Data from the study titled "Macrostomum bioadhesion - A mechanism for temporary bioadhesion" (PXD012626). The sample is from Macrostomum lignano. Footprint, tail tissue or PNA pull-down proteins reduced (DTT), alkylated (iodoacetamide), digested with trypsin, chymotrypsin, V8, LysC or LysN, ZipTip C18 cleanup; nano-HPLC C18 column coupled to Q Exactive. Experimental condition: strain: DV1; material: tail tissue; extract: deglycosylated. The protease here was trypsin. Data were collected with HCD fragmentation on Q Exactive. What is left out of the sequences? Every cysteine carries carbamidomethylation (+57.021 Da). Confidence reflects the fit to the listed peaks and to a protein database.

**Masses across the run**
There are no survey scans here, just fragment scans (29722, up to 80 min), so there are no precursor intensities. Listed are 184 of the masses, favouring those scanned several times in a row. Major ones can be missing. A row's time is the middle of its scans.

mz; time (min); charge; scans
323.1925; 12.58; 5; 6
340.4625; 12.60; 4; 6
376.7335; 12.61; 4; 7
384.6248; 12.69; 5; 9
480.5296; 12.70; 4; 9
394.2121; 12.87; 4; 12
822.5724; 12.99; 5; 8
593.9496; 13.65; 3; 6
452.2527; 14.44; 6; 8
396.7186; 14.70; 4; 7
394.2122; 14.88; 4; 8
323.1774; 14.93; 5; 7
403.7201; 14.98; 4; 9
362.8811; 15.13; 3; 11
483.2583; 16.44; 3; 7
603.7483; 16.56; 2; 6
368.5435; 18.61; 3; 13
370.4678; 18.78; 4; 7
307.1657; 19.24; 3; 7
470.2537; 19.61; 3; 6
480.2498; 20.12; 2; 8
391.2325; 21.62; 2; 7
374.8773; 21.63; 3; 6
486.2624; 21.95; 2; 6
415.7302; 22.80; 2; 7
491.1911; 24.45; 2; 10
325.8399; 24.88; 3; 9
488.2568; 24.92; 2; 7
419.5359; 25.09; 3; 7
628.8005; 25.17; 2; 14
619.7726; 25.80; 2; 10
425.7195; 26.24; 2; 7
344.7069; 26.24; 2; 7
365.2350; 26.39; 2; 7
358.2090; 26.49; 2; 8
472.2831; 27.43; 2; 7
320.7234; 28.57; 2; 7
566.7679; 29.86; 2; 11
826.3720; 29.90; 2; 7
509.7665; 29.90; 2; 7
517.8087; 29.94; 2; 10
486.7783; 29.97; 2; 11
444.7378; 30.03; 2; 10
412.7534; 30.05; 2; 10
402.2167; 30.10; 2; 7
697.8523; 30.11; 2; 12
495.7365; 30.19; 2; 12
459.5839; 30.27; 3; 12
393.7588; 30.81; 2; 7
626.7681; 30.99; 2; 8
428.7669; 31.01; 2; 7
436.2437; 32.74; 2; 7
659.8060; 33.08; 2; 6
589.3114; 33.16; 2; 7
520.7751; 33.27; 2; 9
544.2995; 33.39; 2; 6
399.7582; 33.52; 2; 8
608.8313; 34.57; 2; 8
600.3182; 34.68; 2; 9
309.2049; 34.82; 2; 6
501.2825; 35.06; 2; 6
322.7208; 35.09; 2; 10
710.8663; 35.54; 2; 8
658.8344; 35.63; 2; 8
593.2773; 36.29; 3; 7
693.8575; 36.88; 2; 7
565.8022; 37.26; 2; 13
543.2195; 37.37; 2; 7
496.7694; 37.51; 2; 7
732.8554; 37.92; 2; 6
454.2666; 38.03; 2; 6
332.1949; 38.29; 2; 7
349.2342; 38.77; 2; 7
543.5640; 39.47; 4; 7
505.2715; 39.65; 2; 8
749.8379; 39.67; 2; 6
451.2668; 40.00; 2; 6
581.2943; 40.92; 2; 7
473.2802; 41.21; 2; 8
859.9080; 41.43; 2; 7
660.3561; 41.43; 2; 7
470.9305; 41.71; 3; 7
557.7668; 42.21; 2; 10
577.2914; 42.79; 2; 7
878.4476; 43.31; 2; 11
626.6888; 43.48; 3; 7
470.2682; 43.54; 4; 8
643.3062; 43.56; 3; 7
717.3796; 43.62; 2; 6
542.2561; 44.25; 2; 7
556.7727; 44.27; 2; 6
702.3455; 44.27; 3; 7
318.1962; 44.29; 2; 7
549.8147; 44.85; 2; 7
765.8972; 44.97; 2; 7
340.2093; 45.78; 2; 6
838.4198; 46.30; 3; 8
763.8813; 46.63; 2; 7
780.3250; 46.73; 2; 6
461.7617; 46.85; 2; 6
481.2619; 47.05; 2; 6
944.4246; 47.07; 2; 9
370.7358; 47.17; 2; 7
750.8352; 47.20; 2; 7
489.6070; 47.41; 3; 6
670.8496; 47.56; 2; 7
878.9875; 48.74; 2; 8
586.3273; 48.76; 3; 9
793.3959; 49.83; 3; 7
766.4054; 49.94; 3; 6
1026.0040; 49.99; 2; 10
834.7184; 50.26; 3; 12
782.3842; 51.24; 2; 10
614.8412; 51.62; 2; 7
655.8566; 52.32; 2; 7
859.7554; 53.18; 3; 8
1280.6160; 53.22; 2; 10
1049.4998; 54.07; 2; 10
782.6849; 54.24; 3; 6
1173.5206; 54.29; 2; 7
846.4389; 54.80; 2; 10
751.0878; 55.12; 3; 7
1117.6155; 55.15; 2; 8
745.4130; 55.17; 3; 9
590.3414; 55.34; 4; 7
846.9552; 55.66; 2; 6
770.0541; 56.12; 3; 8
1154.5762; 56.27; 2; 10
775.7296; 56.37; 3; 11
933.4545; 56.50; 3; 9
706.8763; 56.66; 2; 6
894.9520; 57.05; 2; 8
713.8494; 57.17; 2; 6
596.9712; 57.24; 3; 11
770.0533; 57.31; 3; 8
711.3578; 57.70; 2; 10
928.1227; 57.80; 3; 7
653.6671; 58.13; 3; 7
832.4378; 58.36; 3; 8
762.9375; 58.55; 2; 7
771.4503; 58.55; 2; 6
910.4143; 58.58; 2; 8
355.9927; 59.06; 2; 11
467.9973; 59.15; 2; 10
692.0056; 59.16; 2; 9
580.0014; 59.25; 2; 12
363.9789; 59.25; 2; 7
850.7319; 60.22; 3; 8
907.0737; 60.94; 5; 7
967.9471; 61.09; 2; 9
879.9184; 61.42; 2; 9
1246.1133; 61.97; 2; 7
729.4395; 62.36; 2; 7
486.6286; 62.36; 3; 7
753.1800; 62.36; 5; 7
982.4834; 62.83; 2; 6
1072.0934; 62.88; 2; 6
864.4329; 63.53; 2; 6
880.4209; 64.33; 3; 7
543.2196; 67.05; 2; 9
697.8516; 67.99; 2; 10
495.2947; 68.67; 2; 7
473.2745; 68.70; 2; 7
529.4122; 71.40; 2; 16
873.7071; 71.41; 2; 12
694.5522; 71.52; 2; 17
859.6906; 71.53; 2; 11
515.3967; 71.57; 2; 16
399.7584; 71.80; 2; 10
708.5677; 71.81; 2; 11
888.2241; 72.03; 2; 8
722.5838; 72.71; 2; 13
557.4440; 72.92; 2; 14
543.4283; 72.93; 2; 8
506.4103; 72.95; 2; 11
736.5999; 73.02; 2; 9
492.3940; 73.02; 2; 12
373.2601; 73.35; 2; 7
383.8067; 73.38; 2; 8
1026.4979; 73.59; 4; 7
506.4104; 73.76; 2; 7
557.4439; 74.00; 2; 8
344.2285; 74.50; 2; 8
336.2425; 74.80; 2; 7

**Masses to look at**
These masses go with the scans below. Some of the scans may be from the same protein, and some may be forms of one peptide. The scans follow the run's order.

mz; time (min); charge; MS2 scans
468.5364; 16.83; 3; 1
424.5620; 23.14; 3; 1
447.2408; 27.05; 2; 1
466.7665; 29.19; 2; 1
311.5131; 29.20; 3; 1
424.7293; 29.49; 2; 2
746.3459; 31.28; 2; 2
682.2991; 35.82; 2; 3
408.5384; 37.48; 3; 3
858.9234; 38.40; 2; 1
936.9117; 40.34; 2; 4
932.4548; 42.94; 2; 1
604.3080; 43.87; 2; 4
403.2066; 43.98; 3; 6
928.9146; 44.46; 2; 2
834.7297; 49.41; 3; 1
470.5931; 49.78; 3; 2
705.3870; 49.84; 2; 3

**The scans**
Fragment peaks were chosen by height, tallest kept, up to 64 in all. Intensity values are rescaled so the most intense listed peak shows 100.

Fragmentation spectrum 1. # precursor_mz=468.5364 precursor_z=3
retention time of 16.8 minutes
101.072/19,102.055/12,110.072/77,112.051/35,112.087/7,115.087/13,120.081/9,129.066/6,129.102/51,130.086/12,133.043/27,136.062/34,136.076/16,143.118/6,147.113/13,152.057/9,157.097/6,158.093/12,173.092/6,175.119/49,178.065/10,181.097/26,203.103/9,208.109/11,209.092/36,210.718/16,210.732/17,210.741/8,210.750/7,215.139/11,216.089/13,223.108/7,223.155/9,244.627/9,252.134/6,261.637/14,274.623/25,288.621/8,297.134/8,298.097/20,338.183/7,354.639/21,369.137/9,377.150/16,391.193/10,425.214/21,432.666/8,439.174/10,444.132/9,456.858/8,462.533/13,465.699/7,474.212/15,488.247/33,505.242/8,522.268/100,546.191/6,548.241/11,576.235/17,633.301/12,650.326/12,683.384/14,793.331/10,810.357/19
ID: QPACHCQPSYR
Posterior probability: 0.99
Competing matches: none found
Protein: Cubilin (A0A1I8IDT4)
Matched peaks: 101.072 a1, 110.072 immonium H, 112.087 immonium R-NH3, 133.043 immonium C(cam), 136.076 immonium Y, 158.093 y1-NH3, 175.119 y1, 208.109 b2-H2O, 209.092 b2-NH3, 261.637 y4++, 288.621 b5-H2O++, 298.097 internal CH, 338.183 y2, 369.137 internal ACH, 425.214 y3, 432.666 b7-H2O++, 439.174 b4-H2O, 462.533 parent-H2O+++, 465.699 y7-NH3++, 474.212 y7++, 505.242 y4-NH3, 522.268 y4, 576.235 b5-H2O, 633.301 y5-NH3, 650.326 y5, 793.331 y6-NH3, 810.357 y6

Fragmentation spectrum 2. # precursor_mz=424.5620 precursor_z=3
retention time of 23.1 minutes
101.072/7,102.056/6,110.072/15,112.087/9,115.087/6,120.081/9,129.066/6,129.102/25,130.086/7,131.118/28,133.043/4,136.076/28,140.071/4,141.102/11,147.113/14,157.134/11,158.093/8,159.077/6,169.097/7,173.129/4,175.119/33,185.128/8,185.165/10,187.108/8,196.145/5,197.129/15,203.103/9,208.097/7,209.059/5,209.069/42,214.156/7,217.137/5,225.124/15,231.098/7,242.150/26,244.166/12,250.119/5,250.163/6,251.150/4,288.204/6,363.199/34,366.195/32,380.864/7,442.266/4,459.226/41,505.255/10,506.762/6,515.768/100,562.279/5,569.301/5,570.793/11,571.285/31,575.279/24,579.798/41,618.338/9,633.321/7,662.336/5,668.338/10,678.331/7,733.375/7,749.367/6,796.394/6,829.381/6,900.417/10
ID: IQIADRPDTSR
Posterior probability: 0.99
Competing matches: none found
Protein: P-type domain-containing protein (A0A1I8GC85)
Matched peaks: 101.072 immonium Q, 112.087 immonium R-NH3, 157.134 internal IA-CO, 158.093 y1-NH3, 175.119 y1, 185.128 internal IA, 214.156 a2, 225.124 b2-NH3, 242.150 b2, 363.199 y3, 366.195 y6++, 459.226 y8++, 506.762 y9-H2O++, 515.768 y9++, 570.793 y10-H2O++, 571.285 y10-NH3++, 575.279 y5, 579.798 y10++, 829.381 y7-NH3, 900.417 y8-NH3

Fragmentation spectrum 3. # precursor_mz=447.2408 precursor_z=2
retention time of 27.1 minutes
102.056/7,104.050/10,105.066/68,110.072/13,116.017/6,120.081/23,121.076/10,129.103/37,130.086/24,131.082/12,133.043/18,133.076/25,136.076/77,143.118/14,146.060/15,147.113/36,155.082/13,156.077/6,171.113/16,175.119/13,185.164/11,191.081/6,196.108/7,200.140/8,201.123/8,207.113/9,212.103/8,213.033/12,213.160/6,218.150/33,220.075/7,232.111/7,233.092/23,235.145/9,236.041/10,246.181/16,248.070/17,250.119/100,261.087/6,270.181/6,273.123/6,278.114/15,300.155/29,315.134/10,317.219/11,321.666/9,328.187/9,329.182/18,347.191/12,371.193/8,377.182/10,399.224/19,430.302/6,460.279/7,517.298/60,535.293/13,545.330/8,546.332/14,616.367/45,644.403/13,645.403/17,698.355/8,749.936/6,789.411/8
ID: NYVGLEAK
Posterior probability: 0.99
Competing matches: none found
Protein: Protein virilizer (A0A1I8G339)
Matched peaks: 102.056 immonium E, 129.103 y1-H2O, 130.086 y1-NH3, 136.076 immonium Y, 143.118 internal GL-CO, 147.113 y1, 171.113 internal GL, 200.140 y2-H2O, 201.123 y2-NH3, 218.150 y2, 250.119 a2, 261.087 b2-NH3, 270.181 internal VGL, 278.114 b2, 300.155 internal GLE, 329.182 y3-H2O, 347.191 y3, 371.193 internal GLEA, 377.182 b3, 399.224 internal VGLE, 460.279 y4, 517.298 y5, 616.367 y6

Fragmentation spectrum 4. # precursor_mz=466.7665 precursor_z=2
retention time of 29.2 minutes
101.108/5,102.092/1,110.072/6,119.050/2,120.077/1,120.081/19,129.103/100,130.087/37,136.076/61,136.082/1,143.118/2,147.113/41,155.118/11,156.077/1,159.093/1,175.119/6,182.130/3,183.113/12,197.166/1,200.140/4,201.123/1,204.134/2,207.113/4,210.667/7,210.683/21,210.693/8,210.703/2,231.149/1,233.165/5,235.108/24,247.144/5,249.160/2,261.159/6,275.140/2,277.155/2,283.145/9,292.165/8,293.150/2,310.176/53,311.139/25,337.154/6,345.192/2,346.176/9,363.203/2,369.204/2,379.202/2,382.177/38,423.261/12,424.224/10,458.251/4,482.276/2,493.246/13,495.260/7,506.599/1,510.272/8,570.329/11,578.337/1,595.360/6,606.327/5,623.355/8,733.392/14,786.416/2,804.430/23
ID: KAYFIYK
Posterior probability: 0.99
Competing matches: none found
Protein: Protein virilizer (A0A1I8G339)
Matched peaks: 101.108 a1, 120.081 immonium F, 129.103 y1-H2O, 130.087 y1-NH3, 136.076 immonium Y, 147.113 y1, 182.130 b2-H2O, 183.113 b2-NH3, 200.140 b2, 207.113 internal AY-CO, 233.165 internal FI-CO, 235.108 internal AY, 261.159 internal FI, 277.155 y4-NH3++, 283.145 internal YF-CO, 292.165 y2-H2O, 293.150 y2-NH3, 310.176 y2, 311.139 internal YF, 345.192 b3-H2O, 346.176 b3-NH3, 363.203 b3, 382.177 internal AYF, 423.261 y3, 424.224 internal YFI, 458.251 parent-NH3++, 482.276 a4, 493.246 b4-NH3, 495.260 internal AYFI, 510.272 b4, 570.329 y4, 595.360 a5, 606.327 b5-NH3, 623.355 b5, 733.392 y5, 786.416 b6, 804.430 y6

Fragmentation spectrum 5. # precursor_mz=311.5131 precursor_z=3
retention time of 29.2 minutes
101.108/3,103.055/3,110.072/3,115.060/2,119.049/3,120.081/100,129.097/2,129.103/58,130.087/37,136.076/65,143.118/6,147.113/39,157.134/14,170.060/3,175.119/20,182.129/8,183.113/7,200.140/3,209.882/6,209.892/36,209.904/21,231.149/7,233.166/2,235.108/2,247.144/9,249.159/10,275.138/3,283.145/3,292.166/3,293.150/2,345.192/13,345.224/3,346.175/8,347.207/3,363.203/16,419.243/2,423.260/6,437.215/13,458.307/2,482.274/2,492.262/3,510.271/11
The same neutral mass as scan 4, at another charge and at about the same time. The peaks in common include scan 4's b2, b3, b4, y1 and y3.
ID: KAYFIYK
Posterior probability: 0.90
Competing matches: none found
Protein: Protein virilizer (A0A1I8G339)
Matched peaks: 101.108 a1, 120.081 immonium F, 129.103 y1-H2O, 130.087 y1-NH3, 136.076 immonium Y, 147.113 y1, 182.129 b2-H2O, 183.113 b2-NH3, 200.140 b2, 235.108 internal AY, 292.166 y2-H2O, 293.150 y2-NH3, 345.192 b3-H2O, 346.175 b3-NH3, 363.203 b3, 423.260 y3, 482.274 a4, 492.262 b4-H2O, 510.271 b4

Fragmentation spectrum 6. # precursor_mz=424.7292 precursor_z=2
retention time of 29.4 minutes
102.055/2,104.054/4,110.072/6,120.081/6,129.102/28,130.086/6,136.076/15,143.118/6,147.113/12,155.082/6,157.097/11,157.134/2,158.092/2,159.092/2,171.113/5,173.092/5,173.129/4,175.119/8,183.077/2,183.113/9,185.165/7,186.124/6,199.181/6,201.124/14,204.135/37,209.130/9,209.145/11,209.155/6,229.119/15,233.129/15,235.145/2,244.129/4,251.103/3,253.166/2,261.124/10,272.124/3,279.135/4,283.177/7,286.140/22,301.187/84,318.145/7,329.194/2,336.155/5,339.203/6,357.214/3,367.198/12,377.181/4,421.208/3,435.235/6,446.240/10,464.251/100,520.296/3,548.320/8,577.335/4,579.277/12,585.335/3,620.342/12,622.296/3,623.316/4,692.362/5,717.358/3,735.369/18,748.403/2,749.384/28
ID: VGIDYPGK
Posterior probability: 0.50
Competing matches: VGLDYPGK 0.50
I/L variants: identical fragment masses.
Protein: Protein virilizer (A0A1I8G339)
Matched peaks (best match): 129.102 a2, 130.086 y1-NH3, 136.076 immonium Y, 143.118 internal GI-CO, 147.113 y1, 155.082 internal PG, 157.097 b2, 171.113 internal GI, 186.124 y2-H2O, 201.124 internal ID-CO, 204.135 y2, 229.119 internal ID, 233.129 internal YP-CO, 261.124 internal YP, 283.177 y3-H2O, 286.140 internal GID, 301.187 y3, 318.145 internal YPG, 367.198 b4-H2O, 446.240 y4-H2O, 464.251 y4, 579.277 y5, 692.362 y6, 749.384 y7

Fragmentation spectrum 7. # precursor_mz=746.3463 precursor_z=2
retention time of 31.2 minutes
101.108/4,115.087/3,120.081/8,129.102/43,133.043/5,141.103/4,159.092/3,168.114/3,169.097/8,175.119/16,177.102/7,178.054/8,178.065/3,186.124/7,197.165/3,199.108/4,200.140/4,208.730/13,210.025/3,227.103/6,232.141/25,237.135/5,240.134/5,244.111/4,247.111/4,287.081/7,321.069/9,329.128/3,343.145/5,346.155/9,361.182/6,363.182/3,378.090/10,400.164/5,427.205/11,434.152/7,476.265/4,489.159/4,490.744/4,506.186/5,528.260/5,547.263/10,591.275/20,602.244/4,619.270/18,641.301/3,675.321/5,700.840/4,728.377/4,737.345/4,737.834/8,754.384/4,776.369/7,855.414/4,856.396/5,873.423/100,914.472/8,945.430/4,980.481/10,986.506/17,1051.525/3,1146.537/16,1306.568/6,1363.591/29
ID: KGCCLPTQWEGR
Posterior probability: 0.99
Competing matches: none found
Protein: Protein virilizer (A0A1I8G339)
Matched peaks: 101.108 a1, 133.043 immonium C(cam), 159.092 immonium W, 168.114 b2-H2O, 169.097 b2-NH3, 175.119 y1, 186.124 b2, 199.108 internal PT, 232.141 y2, 321.069 internal CC, 329.128 b3-NH3, 346.155 b3, 361.182 y3, 378.090 internal GCC, 434.152 internal CCL, 489.159 b4-NH3, 506.186 b4, 547.263 y4, 591.275 a5, 602.244 b5-NH3, 619.270 b5, 675.321 y5, 737.345 parent-H2O++, 737.834 parent-NH3++, 776.369 y6, 855.414 y7-H2O, 856.396 y7-NH3, 873.423 y7, 945.430 b8, 986.506 y8, 1146.537 y9, 1306.568 y10, 1363.591 y11

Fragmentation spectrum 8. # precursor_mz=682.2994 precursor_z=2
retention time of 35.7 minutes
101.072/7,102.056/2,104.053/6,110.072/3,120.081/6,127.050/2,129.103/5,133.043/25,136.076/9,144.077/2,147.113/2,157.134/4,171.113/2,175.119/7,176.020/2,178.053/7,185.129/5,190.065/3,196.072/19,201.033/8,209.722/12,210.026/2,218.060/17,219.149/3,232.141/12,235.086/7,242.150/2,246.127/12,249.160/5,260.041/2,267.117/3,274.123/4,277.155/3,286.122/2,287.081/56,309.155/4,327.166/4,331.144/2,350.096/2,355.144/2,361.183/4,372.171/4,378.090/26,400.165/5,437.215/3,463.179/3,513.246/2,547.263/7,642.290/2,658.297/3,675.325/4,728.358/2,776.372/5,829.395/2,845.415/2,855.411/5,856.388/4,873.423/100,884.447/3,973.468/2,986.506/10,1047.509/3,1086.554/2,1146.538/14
Against scan 7, the neutral mass is about 128.09 Da lighter. Recurring here: scan 7's y2, y3, y4, y5, y6, y7, y8 and y9. Moved by the same mass: scan 7's b3 to 218.060 (b2 here), b4 to 378.090 (b3 here).
ID: GCCLPTQWEGR
Posterior probability: 0.99
Competing matches: none found
Protein: Protein virilizer (A0A1I8G339)
Matched peaks: 101.072 immonium Q, 102.056 immonium E, 133.043 immonium C(cam), 175.119 y1, 190.065 a2, 218.060 b2, 232.141 y2, 246.127 internal CL-CO, 274.123 internal CL, 309.155 internal PTQ-H2O, 327.166 internal PTQ, 350.096 a3, 361.183 y3, 378.090 b3, 437.215 y7++, 513.246 internal PTQW, 547.263 y4, 642.290 internal PTQWE, 658.297 y5-NH3, 675.325 y5, 776.372 y6, 855.411 y7-H2O, 856.388 y7-NH3, 873.423 y7, 986.506 y8, 1146.538 y9

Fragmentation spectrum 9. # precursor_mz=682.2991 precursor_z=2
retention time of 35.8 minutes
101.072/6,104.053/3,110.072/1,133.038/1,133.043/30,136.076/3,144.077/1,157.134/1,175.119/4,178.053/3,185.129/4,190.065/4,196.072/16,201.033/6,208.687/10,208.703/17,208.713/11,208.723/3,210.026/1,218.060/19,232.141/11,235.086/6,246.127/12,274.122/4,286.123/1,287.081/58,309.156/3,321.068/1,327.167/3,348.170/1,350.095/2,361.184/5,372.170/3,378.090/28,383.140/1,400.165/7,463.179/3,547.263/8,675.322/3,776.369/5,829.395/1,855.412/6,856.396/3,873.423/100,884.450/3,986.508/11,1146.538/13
The same precursor as scan 8 and at about the same time. The peaks in common include scan 8's y2, y3, y4, y5, y6, y7, y8 and y9.
ID: GCCLPTQWEGR
Posterior probability: 0.99
Competing matches: none found
Protein: Protein virilizer (A0A1I8G339)
Matched peaks: 101.072 immonium Q, 133.043 immonium C(cam), 175.119 y1, 190.065 a2, 218.060 b2, 232.141 y2, 246.127 internal CL-CO, 274.122 internal CL, 309.156 internal PTQ-H2O, 321.068 internal CC, 327.167 internal PTQ, 350.095 a3, 361.184 y3, 378.090 b3, 547.263 y4, 675.322 y5, 776.369 y6, 855.412 y7-H2O, 856.396 y7-NH3, 873.423 y7, 986.508 y8, 1146.538 y9

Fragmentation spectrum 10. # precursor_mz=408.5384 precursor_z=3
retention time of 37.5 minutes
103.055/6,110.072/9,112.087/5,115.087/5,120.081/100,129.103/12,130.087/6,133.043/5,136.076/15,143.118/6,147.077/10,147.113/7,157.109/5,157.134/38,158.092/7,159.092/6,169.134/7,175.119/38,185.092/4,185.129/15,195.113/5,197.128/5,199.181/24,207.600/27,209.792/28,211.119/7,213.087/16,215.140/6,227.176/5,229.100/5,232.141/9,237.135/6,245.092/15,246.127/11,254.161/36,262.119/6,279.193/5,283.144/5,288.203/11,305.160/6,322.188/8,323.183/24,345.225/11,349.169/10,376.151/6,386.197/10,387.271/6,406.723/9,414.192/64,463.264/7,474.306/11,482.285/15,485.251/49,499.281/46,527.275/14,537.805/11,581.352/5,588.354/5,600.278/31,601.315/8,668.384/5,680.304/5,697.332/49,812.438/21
ID: RPCIPDYFR
Posterior probability: 0.99
Competing matches: none found
Protein: a variant or close relative of Protein virilizer (A0A1I8G339)
Matched peaks: 112.087 immonium R-NH3, 120.081 immonium F, 133.043 immonium C(cam), 136.076 immonium Y, 157.109 y1-H2O, 158.092 y1-NH3, 175.119 y1, 185.092 internal PD-CO, 207.600 b3++, 213.087 internal PD, 237.135 b2-NH3, 254.161 b2, 305.160 y2-NH3, 322.188 y2, 349.169 y5++, 376.151 internal PDY, 386.197 a3, 414.192 b3, 485.251 y3, 499.281 a4, 527.275 b4, 600.278 y4, 680.304 y5-NH3, 697.332 y5
Likely also present: AIILGSSVHIGR (3+, m/z 408.25): 185.129 b2, 232.141 y2, 345.225 y3, 482.285 y4, 581.352 y5, 668.384 y6, 812.438 y8

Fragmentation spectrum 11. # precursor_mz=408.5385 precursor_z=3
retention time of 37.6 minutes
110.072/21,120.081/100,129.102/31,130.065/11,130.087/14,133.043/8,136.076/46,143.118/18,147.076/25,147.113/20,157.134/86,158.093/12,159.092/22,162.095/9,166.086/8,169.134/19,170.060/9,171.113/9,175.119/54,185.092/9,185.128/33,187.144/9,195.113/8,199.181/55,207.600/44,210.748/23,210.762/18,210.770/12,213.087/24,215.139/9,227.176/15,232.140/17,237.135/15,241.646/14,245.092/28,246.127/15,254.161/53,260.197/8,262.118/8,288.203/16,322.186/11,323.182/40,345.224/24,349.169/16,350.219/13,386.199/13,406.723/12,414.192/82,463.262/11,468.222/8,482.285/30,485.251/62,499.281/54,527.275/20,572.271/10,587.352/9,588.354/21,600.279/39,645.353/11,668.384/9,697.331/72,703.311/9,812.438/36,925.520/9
The same precursor as scan 10 and at about the same time. The peaks in common include that scan's b3++, b4, y1, y2, y3, y4, y5 and y5++.
ID: RPCIPDYFR
Posterior probability: 0.99
Competing matches: none found
Protein: a variant or close relative of Protein virilizer (A0A1I8G339)
Matched peaks: 120.081 immonium F, 133.043 immonium C(cam), 136.076 immonium Y, 158.093 y1-NH3, 175.119 y1, 185.092 internal PD-CO, 207.600 b3++, 213.087 internal PD, 237.135 b2-NH3, 254.161 b2, 322.186 y2, 349.169 y5++, 386.199 a3, 414.192 b3, 468.222 y3-NH3, 485.251 y3, 499.281 a4, 527.275 b4, 600.279 y4, 697.331 y5
Likely also present: AIILGSSVHIGR (3+, m/z 408.25): 185.128 b2, 232.140 y2, 345.224 y3, 482.285 y4, 668.384 y6, 812.438 y8, 925.520 y9

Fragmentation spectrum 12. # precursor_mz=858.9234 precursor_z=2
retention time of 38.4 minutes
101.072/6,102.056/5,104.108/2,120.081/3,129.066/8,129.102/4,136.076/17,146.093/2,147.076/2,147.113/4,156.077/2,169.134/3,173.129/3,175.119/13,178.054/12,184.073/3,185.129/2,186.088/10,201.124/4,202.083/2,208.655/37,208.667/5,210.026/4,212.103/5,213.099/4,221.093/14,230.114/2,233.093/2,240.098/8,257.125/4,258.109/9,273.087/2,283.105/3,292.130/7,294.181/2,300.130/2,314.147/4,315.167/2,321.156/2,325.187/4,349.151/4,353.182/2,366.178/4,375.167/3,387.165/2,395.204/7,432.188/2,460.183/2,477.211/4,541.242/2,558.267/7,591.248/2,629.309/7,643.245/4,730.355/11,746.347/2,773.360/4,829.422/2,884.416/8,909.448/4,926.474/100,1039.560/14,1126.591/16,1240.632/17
ID: YGAGQNSLPVTAYGYR
Posterior probability: 0.99
Competing matches: none found
Protein: Protein virilizer (A0A1I8G339)
Matched peaks: 101.072 immonium Q, 129.066 internal GA, 136.076 immonium Y, 173.129 internal SL-CO, 175.119 y1, 184.073 internal NS-H2O, 186.088 internal GQ, 201.124 internal SL, 202.083 internal NS, 221.093 b2, 257.125 internal AGQ, 292.130 b3, 300.130 internal GQN, 314.147 internal GAGQ, 315.167 internal NSL, 321.156 y2-NH3, 349.151 b4, 387.165 internal GQNS, 395.204 y3, 460.183 b5-NH3, 477.211 b5, 541.242 y4-NH3, 558.267 y4, 591.248 b6, 629.309 y5, 730.355 y6, 773.360 b8-H2O, 829.422 y7, 909.448 y8-NH3, 926.474 y8, 1039.560 y9, 1126.591 y10, 1240.632 y11

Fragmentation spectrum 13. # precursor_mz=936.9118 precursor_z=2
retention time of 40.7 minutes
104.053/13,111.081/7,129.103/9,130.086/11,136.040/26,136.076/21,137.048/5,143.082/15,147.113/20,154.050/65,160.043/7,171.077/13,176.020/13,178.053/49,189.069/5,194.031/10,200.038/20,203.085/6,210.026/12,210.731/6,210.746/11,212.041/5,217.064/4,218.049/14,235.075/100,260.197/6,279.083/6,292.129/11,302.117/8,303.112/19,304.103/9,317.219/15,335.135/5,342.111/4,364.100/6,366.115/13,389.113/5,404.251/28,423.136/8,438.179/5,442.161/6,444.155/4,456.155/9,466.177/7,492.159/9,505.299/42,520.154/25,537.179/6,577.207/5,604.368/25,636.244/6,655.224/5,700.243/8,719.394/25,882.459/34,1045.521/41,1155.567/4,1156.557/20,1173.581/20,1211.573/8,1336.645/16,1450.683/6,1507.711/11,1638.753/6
ID: SM(ox)MGNYQYYN(deam)VTSGIK
Posterior probability: 0.99
Competing matches: none found
Protein: Protein virilizer (A0A1I8G339)
Matched peaks: 104.053 immonium M, 129.103 y1-H2O, 130.086 y1-NH3, 136.076 immonium Y, 147.113 y1, 171.077 b2-CH4SO, 189.069 internal MG, 217.064 b2-H2O, 235.075 b2, 260.197 y2, 279.083 internal M(ox)M, 292.129 internal YQ, 302.117 b3-CH4SO, 303.112 internal MGN, 317.219 y3, 335.135 internal GNY, 366.115 b3, 404.251 y4, 423.136 b4, 442.161 internal YYN(deam), 466.177 internal MGNY, 505.299 y5, 520.154 b5-NH3, 537.179 b5, 604.368 y6, 636.244 b6-CH4SO, 700.243 b6, 719.394 y7, 882.459 y8, 1045.521 y9, 1155.567 y10-H2O, 1156.557 y10-NH3, 1173.581 y10, 1336.645 y11, 1450.683 y12, 1507.711 y13, 1638.753 y14

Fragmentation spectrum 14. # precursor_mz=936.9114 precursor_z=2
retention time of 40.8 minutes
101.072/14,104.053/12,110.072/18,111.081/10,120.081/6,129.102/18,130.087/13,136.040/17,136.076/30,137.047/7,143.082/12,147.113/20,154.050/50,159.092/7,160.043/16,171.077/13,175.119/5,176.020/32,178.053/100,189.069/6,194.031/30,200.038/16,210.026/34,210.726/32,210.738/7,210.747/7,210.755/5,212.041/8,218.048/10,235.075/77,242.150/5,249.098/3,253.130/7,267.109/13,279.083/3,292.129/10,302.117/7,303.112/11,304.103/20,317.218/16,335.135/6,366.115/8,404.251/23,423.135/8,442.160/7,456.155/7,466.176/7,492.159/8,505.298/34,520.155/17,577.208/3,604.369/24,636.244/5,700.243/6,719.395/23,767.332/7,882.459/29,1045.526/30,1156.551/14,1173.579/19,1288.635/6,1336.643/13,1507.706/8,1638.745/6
The same precursor as scan 13 and at about the same time. Shared peaks include scan 13's y6, y7, y8, y9, y10, y11, y13 and y14.
ID: SM(ox)MGNYQYYN(deam)VTSGIK
Posterior probability: 0.99
Competing matches: none found
Protein: Protein virilizer (A0A1I8G339)
Matched peaks: 101.072 immonium Q, 104.053 immonium M, 129.102 y1-H2O, 130.087 y1-NH3, 136.076 immonium Y, 147.113 y1, 171.077 b2-CH4SO, 189.069 internal MG, 235.075 b2, 279.083 internal M(ox)M, 292.129 internal YQ, 302.117 b3-CH4SO, 303.112 internal MGN, 317.218 y3, 335.135 internal GNY, 366.115 b3, 404.251 y4, 423.135 b4, 442.160 internal YYN(deam), 466.176 internal MGNY, 505.298 y5, 520.155 b5-NH3, 604.369 y6, 636.244 b6-CH4SO, 700.243 b6, 719.395 y7, 882.459 y8, 1045.526 y9, 1156.551 y10-NH3, 1173.579 y10, 1336.643 y11, 1507.706 y13, 1638.745 y14

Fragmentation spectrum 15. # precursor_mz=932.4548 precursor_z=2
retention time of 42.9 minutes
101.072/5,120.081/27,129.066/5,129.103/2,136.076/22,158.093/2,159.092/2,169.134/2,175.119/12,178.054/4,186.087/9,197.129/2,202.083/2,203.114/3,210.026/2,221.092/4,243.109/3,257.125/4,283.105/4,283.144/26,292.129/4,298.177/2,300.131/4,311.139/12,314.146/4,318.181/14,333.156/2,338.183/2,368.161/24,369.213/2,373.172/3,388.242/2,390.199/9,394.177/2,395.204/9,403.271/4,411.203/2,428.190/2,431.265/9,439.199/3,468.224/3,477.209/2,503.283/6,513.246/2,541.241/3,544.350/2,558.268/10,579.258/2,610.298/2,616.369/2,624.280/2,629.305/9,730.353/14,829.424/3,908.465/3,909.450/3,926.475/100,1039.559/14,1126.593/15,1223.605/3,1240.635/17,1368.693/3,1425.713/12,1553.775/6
Relative to scan 12, this peptide measures about 147.06 Da heavier. Shared peaks include scan 12's y4, y5, y6, y7, y8, y9, y10 and y11. Shifted by that mass: that scan's b2 to 368.161 (b3 here), b3 to 439.199 (b4 here), b5 to 624.280 (b6 here).
ID: FYGAGQNSLPVTAYGYR
Posterior probability: 0.99
Competing matches: none found
Protein: Protein virilizer (A0A1I8G339)
Matched peaks: 101.072 immonium Q, 120.081 immonium F, 129.066 internal GA, 136.076 immonium Y, 158.093 y1-NH3, 169.134 internal PV-CO, 175.119 y1, 186.087 internal GQ, 197.129 internal PV, 202.083 internal NS, 221.092 internal YG, 243.109 internal QN, 257.125 internal AGQ, 283.144 a2, 292.129 internal YGA, 298.177 internal SLP, 300.131 internal GQN, 311.139 b2, 314.146 internal GAGQ, 338.183 y2, 368.161 b3, 369.213 internal PVTA, 395.204 y3, 411.203 a4, 439.199 b4, 541.241 y4-NH3, 558.268 y4, 624.280 b6, 629.305 y5, 730.353 y6, 829.424 y7, 908.465 y8-H2O, 909.450 y8-NH3, 926.475 y8, 1039.559 y9, 1126.593 y10, 1223.605 y11-NH3, 1240.635 y11, 1368.693 y12, 1425.713 y13, 1553.775 y15

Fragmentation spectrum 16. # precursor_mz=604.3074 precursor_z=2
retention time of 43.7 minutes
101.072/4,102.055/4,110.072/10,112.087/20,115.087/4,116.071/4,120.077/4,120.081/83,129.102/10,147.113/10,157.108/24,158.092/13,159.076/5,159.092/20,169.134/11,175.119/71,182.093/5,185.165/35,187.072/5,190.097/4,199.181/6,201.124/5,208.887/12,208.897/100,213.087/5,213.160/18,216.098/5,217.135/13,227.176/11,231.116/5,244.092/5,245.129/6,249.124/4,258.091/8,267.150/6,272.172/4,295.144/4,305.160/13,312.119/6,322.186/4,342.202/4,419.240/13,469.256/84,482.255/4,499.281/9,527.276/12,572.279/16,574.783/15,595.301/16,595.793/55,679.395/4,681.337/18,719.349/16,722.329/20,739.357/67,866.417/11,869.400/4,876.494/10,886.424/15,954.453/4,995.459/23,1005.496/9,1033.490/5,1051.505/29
ID: RPCIPDFFR
Posterior probability: 0.99
Competing matches: none found
Protein: Protein virilizer (A0A1I8G339)
Matched peaks: 112.087 immonium R-NH3, 120.081 immonium F, 157.108 y1-H2O, 158.092 y1-NH3, 175.119 y1, 213.087 internal PD, 258.091 internal PC, 267.150 internal FF-CO, 295.144 internal FF, 305.160 y2-NH3, 322.186 y2, 469.256 y3, 499.281 a4, 527.276 b4, 595.301 parent-H2O++, 595.793 parent-NH3++, 681.337 y5, 722.329 b6-NH3, 739.357 b6, 869.400 b7-NH3, 886.424 b7, 954.453 y7, 1005.496 a8, 1033.490 b8, 1051.505 y8
Likely also present: VIEFFGENPR (2+, m/z 604.31): 213.160 b2, 272.172 y2, 342.202 b3, 572.279 y5, 719.349 y6, 866.417 y7, 995.459 y8

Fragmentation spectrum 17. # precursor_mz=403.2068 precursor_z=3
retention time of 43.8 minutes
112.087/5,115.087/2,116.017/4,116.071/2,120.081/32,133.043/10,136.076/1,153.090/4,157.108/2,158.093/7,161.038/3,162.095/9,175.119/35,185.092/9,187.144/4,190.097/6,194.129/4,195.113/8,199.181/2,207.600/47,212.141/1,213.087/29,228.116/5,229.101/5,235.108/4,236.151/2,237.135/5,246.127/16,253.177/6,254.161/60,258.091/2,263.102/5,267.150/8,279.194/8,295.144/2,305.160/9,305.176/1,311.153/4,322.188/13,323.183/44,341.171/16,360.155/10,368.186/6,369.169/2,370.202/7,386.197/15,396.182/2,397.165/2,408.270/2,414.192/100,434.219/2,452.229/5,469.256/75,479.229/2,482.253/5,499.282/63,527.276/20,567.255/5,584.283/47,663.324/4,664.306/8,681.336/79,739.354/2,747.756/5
Same neutral mass as scan 16, in a different charge state and at about the same time. The peaks in common include that scan's b4, b6, y1, y2, y3 and y5.
ID: RPCIPDFFR
Posterior probability: 0.99
Competing matches: none found
Protein: Protein virilizer (A0A1I8G339)
Matched peaks: 112.087 immonium R-NH3, 120.081 immonium F, 133.043 immonium C(cam), 157.108 y1-H2O, 158.093 y1-NH3, 175.119 y1, 185.092 internal PD-CO, 207.600 b3++, 213.087 internal PD, 235.108 internal DF-CO, 236.151 b2-H2O, 237.135 b2-NH3, 254.161 b2, 258.091 internal PC, 263.102 internal DF, 267.150 internal FF-CO, 295.144 internal FF, 305.160 y2-NH3, 322.188 y2, 341.171 y5++, 360.155 internal PDF, 386.197 a3, 396.182 b3-H2O, 397.165 b3-NH3, 414.192 b3, 452.229 y3-NH3, 469.256 y3, 499.282 a4, 527.276 b4, 567.255 y4-NH3, 584.283 y4, 663.324 y5-H2O, 664.306 y5-NH3, 681.336 y5, 739.354 b6

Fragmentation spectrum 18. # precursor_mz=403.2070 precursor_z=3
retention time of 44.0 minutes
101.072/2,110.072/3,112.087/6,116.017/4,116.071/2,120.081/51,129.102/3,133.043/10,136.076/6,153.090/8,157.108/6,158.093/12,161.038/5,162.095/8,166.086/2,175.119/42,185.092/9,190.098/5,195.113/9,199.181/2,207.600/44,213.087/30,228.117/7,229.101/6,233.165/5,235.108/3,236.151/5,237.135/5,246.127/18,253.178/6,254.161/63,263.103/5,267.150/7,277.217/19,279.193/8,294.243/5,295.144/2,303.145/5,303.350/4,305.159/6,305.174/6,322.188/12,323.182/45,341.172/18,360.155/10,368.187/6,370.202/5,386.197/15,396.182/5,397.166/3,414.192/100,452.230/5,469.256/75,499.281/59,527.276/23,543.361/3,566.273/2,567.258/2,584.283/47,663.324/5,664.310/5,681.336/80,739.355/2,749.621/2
The same precursor as scan 17 and at about the same time. The peaks in common include scan 17's b4, b6, y1, y2, y3, y4, y5 and y5++.
ID: RPCIPDFFR
Posterior probability: 0.99
Competing matches: none found
Protein: Protein virilizer (A0A1I8G339)
Matched peaks: 112.087 immonium R-NH3, 120.081 immonium F, 133.043 immonium C(cam), 157.108 y1-H2O, 158.093 y1-NH3, 175.119 y1, 185.092 internal PD-CO, 207.600 b3++, 213.087 internal PD, 235.108 internal DF-CO, 236.151 b2-H2O, 237.135 b2-NH3, 254.161 b2, 263.103 internal DF, 267.150 internal FF-CO, 295.144 internal FF, 305.159 y2-NH3, 322.188 y2, 341.172 y5++, 360.155 internal PDF, 386.197 a3, 396.182 b3-H2O, 397.166 b3-NH3, 414.192 b3, 452.230 y3-NH3, 469.256 y3, 499.281 a4, 527.276 b4, 566.273 y4-H2O, 567.258 y4-NH3, 584.283 y4, 663.324 y5-H2O, 664.310 y5-NH3, 681.336 y5, 739.355 b6

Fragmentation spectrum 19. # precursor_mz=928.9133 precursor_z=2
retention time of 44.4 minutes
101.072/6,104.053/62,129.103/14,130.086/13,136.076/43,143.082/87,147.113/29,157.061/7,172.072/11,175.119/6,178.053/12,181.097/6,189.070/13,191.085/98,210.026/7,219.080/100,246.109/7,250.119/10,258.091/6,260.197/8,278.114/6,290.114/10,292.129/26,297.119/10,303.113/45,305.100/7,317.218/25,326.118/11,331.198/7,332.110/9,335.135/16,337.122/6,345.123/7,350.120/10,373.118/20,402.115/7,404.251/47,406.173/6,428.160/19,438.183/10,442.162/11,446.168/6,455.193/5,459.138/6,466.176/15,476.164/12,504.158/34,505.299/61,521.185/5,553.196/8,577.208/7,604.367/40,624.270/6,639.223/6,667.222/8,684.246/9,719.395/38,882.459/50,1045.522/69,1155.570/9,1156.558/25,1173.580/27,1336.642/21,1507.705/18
Against scan 14, the neutral mass is about 16.00 Da lighter. Shared peaks include that scan's y5, y6, y7, y8, y9, y10, y11 and y13. Shifted by that mass: that scan's b2 to 219.080, b3 to 350.120, b6 to 684.246.
ID: SMMGNYQYYN(deam)VTSGIK
Posterior probability: 0.99
Competing matches: none found
Protein: Protein virilizer (A0A1I8G339)
Matched peaks: 101.072 immonium Q, 104.053 immonium M, 129.103 y1-H2O, 130.086 y1-NH3, 136.076 immonium Y, 147.113 y1, 172.072 internal GN, 189.070 internal MG, 191.085 a2, 219.080 b2, 246.109 internal TSG, 250.119 internal NY-CO, 260.197 y2, 278.114 internal NY, 292.129 internal YQ, 303.113 internal MGN, 317.218 y3, 332.110 b3-H2O, 335.135 internal GNY, 350.120 b3, 404.251 y4, 406.173 internal NYQ, 442.162 internal YYN(deam), 455.193 internal YQY, 466.176 internal MGNY, 504.158 b5-NH3, 505.299 y5, 521.185 b5, 604.367 y6, 667.222 b6-NH3, 684.246 b6, 719.395 y7, 882.459 y8, 1045.522 y9, 1155.570 y10-H2O, 1156.558 y10-NH3, 1173.580 y10, 1336.642 y11, 1507.705 y13

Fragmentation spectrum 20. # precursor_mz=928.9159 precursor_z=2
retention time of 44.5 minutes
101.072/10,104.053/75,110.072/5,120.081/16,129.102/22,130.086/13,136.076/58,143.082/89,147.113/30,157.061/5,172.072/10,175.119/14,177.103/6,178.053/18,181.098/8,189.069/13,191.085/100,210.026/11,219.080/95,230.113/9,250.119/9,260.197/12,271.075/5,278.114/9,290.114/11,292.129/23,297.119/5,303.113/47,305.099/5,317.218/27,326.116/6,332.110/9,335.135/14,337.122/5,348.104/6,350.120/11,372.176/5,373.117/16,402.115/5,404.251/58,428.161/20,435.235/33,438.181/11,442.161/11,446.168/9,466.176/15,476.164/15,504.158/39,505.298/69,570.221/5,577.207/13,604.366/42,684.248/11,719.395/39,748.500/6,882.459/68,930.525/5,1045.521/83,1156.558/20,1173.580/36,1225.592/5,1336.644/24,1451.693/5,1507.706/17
Same precursor as scan 19 and at about the same time. Shared peaks include that scan's y5, y6, y7, y8, y9, y10, y11 and y13.
ID: SMMGNYQYYN(deam)VTSGIK
Posterior probability: 0.99
Competing matches: none found
Protein: Protein virilizer (A0A1I8G339)
Matched peaks: 101.072 immonium Q, 104.053 immonium M, 129.102 y1-H2O, 130.086 y1-NH3, 136.076 immonium Y, 147.113 y1, 172.072 internal GN, 189.069 internal MG, 191.085 a2, 219.080 b2, 250.119 internal NY-CO, 260.197 y2, 278.114 internal NY, 292.129 internal YQ, 303.113 internal MGN, 317.218 y3, 332.110 b3-H2O, 335.135 internal GNY, 350.120 b3, 404.251 y4, 442.161 internal YYN(deam), 466.176 internal MGNY, 504.158 b5-NH3, 505.298 y5, 570.221 internal QYYN(deam), 604.366 y6, 684.248 b6, 719.395 y7, 882.459 y8, 1045.521 y9, 1156.558 y10-NH3, 1173.580 y10, 1336.644 y11, 1507.706 y13

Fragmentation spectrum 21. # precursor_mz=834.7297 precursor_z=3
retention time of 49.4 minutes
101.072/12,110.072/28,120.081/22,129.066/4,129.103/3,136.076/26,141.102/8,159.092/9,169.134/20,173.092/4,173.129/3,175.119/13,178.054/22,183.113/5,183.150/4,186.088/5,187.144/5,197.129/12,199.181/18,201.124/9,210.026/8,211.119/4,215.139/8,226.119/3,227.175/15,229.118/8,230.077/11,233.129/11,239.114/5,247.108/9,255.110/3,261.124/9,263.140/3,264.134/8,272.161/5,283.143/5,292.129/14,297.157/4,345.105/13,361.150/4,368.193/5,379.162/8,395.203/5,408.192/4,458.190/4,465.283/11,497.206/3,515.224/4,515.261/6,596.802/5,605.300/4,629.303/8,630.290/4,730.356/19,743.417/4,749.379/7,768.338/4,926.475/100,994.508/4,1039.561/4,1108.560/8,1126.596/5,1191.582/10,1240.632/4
Against scan 15, this peptide measures about 638.27 Da heavier. Recurring here: that scan's y1, y3, y5, y6, y8, y9, y10 and y11.
ID: QYSPYFYGAGQNSLPVTAYGYR
Posterior probability: 0.90
Competing matches: none found
Protein: Protein virilizer (A0A1I8G339)
Matched peaks: 101.072 a1, 120.081 immonium F, 129.066 internal GA, 136.076 immonium Y, 169.134 internal PV-CO, 173.092 internal TA, 173.129 internal SL-CO, 175.119 y1, 183.113 internal SL-H2O, 186.088 internal GQ, 197.129 internal PV, 201.124 internal SL, 233.129 internal PY-CO, 261.124 internal PY, 264.134 a2, 272.161 internal VTA, 292.129 b2, 361.150 b3-H2O, 379.162 b3, 395.203 y3, 408.192 internal PYF, 629.303 y5, 730.356 y6, 768.338 b6-H2O, 926.475 y8, 1039.561 y9, 1126.596 y10, 1240.632 y11

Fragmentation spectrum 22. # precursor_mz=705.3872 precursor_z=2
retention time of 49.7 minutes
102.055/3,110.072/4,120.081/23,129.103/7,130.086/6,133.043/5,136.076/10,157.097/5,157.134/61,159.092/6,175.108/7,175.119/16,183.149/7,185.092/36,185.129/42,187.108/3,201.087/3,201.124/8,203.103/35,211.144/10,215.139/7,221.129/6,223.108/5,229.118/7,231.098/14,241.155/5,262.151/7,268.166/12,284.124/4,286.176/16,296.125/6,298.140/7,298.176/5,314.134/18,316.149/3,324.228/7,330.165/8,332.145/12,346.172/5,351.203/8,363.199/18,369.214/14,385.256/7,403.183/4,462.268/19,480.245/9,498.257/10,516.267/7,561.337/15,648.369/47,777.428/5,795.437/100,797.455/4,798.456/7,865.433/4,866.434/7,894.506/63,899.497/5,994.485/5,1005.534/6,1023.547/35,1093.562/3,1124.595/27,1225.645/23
ID: ALTTEVFSVVTSR
Posterior probability: 0.99
Competing matches: none found
Protein: Protein virilizer (A0A1I8G339)
Matched peaks: 102.055 immonium E, 120.081 immonium F, 157.134 a2, 175.108 internal TT-CO, 175.119 y1, 185.092 internal TT-H2O, 185.129 b2, 187.108 internal SV, 201.124 internal VT, 203.103 internal TT, 215.139 internal LT, 229.118 internal EV, 231.098 internal TE, 262.151 y2, 268.166 b3-H2O, 286.176 b3, 314.134 internal TTE-H2O, 330.165 internal TEV, 332.145 internal TTE, 346.172 y3-NH3, 363.199 y3, 369.214 b4-H2O, 462.268 y4, 498.257 b5-H2O, 516.267 b5, 561.337 y5, 648.369 y6, 777.428 y7-H2O, 795.437 y7, 894.506 y8, 1005.534 y9-H2O, 1023.547 y9, 1124.595 y10, 1225.645 y11

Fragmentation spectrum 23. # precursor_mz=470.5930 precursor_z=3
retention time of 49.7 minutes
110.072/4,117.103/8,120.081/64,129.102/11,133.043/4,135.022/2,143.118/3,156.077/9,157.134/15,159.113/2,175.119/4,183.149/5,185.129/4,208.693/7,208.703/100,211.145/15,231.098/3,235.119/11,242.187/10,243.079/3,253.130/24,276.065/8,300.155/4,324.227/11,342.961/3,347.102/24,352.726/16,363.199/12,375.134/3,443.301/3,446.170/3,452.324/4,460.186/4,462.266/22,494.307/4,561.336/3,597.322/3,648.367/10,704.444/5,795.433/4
Same neutral mass as scan 22, in a different charge state and at about the same time. The peaks in common include scan 22's b2, y1, y3, y4, y5, y6 and y7.
ID: ALTTEVFSVVTSR
Posterior probability: 0.99
Competing matches: none found
Protein: Protein virilizer (A0A1I8G339)
Matched peaks: 120.081 immonium F, 157.134 a2, 175.119 y1, 185.129 b2, 363.199 y3, 462.266 y4, 561.336 y5, 597.322 b6-H2O, 648.367 y6, 795.433 y7

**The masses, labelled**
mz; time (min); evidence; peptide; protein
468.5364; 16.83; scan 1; QPACHCQPSYR; Cubilin (A0A1I8IDT4)
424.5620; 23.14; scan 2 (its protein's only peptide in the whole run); IQIADRPDTSR; P-type domain-containing protein (A0A1I8GC85) (rests on one peptide)
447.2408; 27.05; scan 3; NYVGLEAK; Protein virilizer (A0A1I8G339)
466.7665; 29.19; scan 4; KAYFIYK; Protein virilizer (A0A1I8G339)
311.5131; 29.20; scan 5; KAYFIYK; Protein virilizer (A0A1I8G339)
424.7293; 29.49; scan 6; VGIDYPGK (I or L uncertain); Protein virilizer (A0A1I8G339)
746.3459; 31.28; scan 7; KGCCLPTQWEGR; Protein virilizer (A0A1I8G339)
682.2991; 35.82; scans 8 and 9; GCCLPTQWEGR; Protein virilizer (A0A1I8G339)
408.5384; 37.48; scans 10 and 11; RPCIPDYFR; a variant or close relative of Protein virilizer (A0A1I8G339)
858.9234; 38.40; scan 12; YGAGQNSLPVTAYGYR; Protein virilizer (A0A1I8G339)
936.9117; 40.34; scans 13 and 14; SM(ox)MGNYQYYN(deam)VTSGIK; Protein virilizer (A0A1I8G339)
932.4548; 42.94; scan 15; FYGAGQNSLPVTAYGYR; Protein virilizer (A0A1I8G339)
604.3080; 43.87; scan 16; RPCIPDFFR; Protein virilizer (A0A1I8G339)
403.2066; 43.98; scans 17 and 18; RPCIPDFFR; Protein virilizer (A0A1I8G339)
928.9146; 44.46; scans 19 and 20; SMMGNYQYYN(deam)VTSGIK; Protein virilizer (A0A1I8G339)
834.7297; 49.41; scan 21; QYSPYFYGAGQNSLPVTAYGYR; Protein virilizer (A0A1I8G339)
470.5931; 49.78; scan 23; ALTTEVFSVVTSR; Protein virilizer (A0A1I8G339)
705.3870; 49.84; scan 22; ALTTEVFSVVTSR; Protein virilizer (A0A1I8G339)

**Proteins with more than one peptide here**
- Scans 3, 4, 5, 6, 7, 8, 9, 10, 11, 12, 13, 14, 15, 16, 17, 18, 19, 20, 21, 22 and 23: 12 peptides of Protein virilizer (A0A1I8G339) or of its close relatives.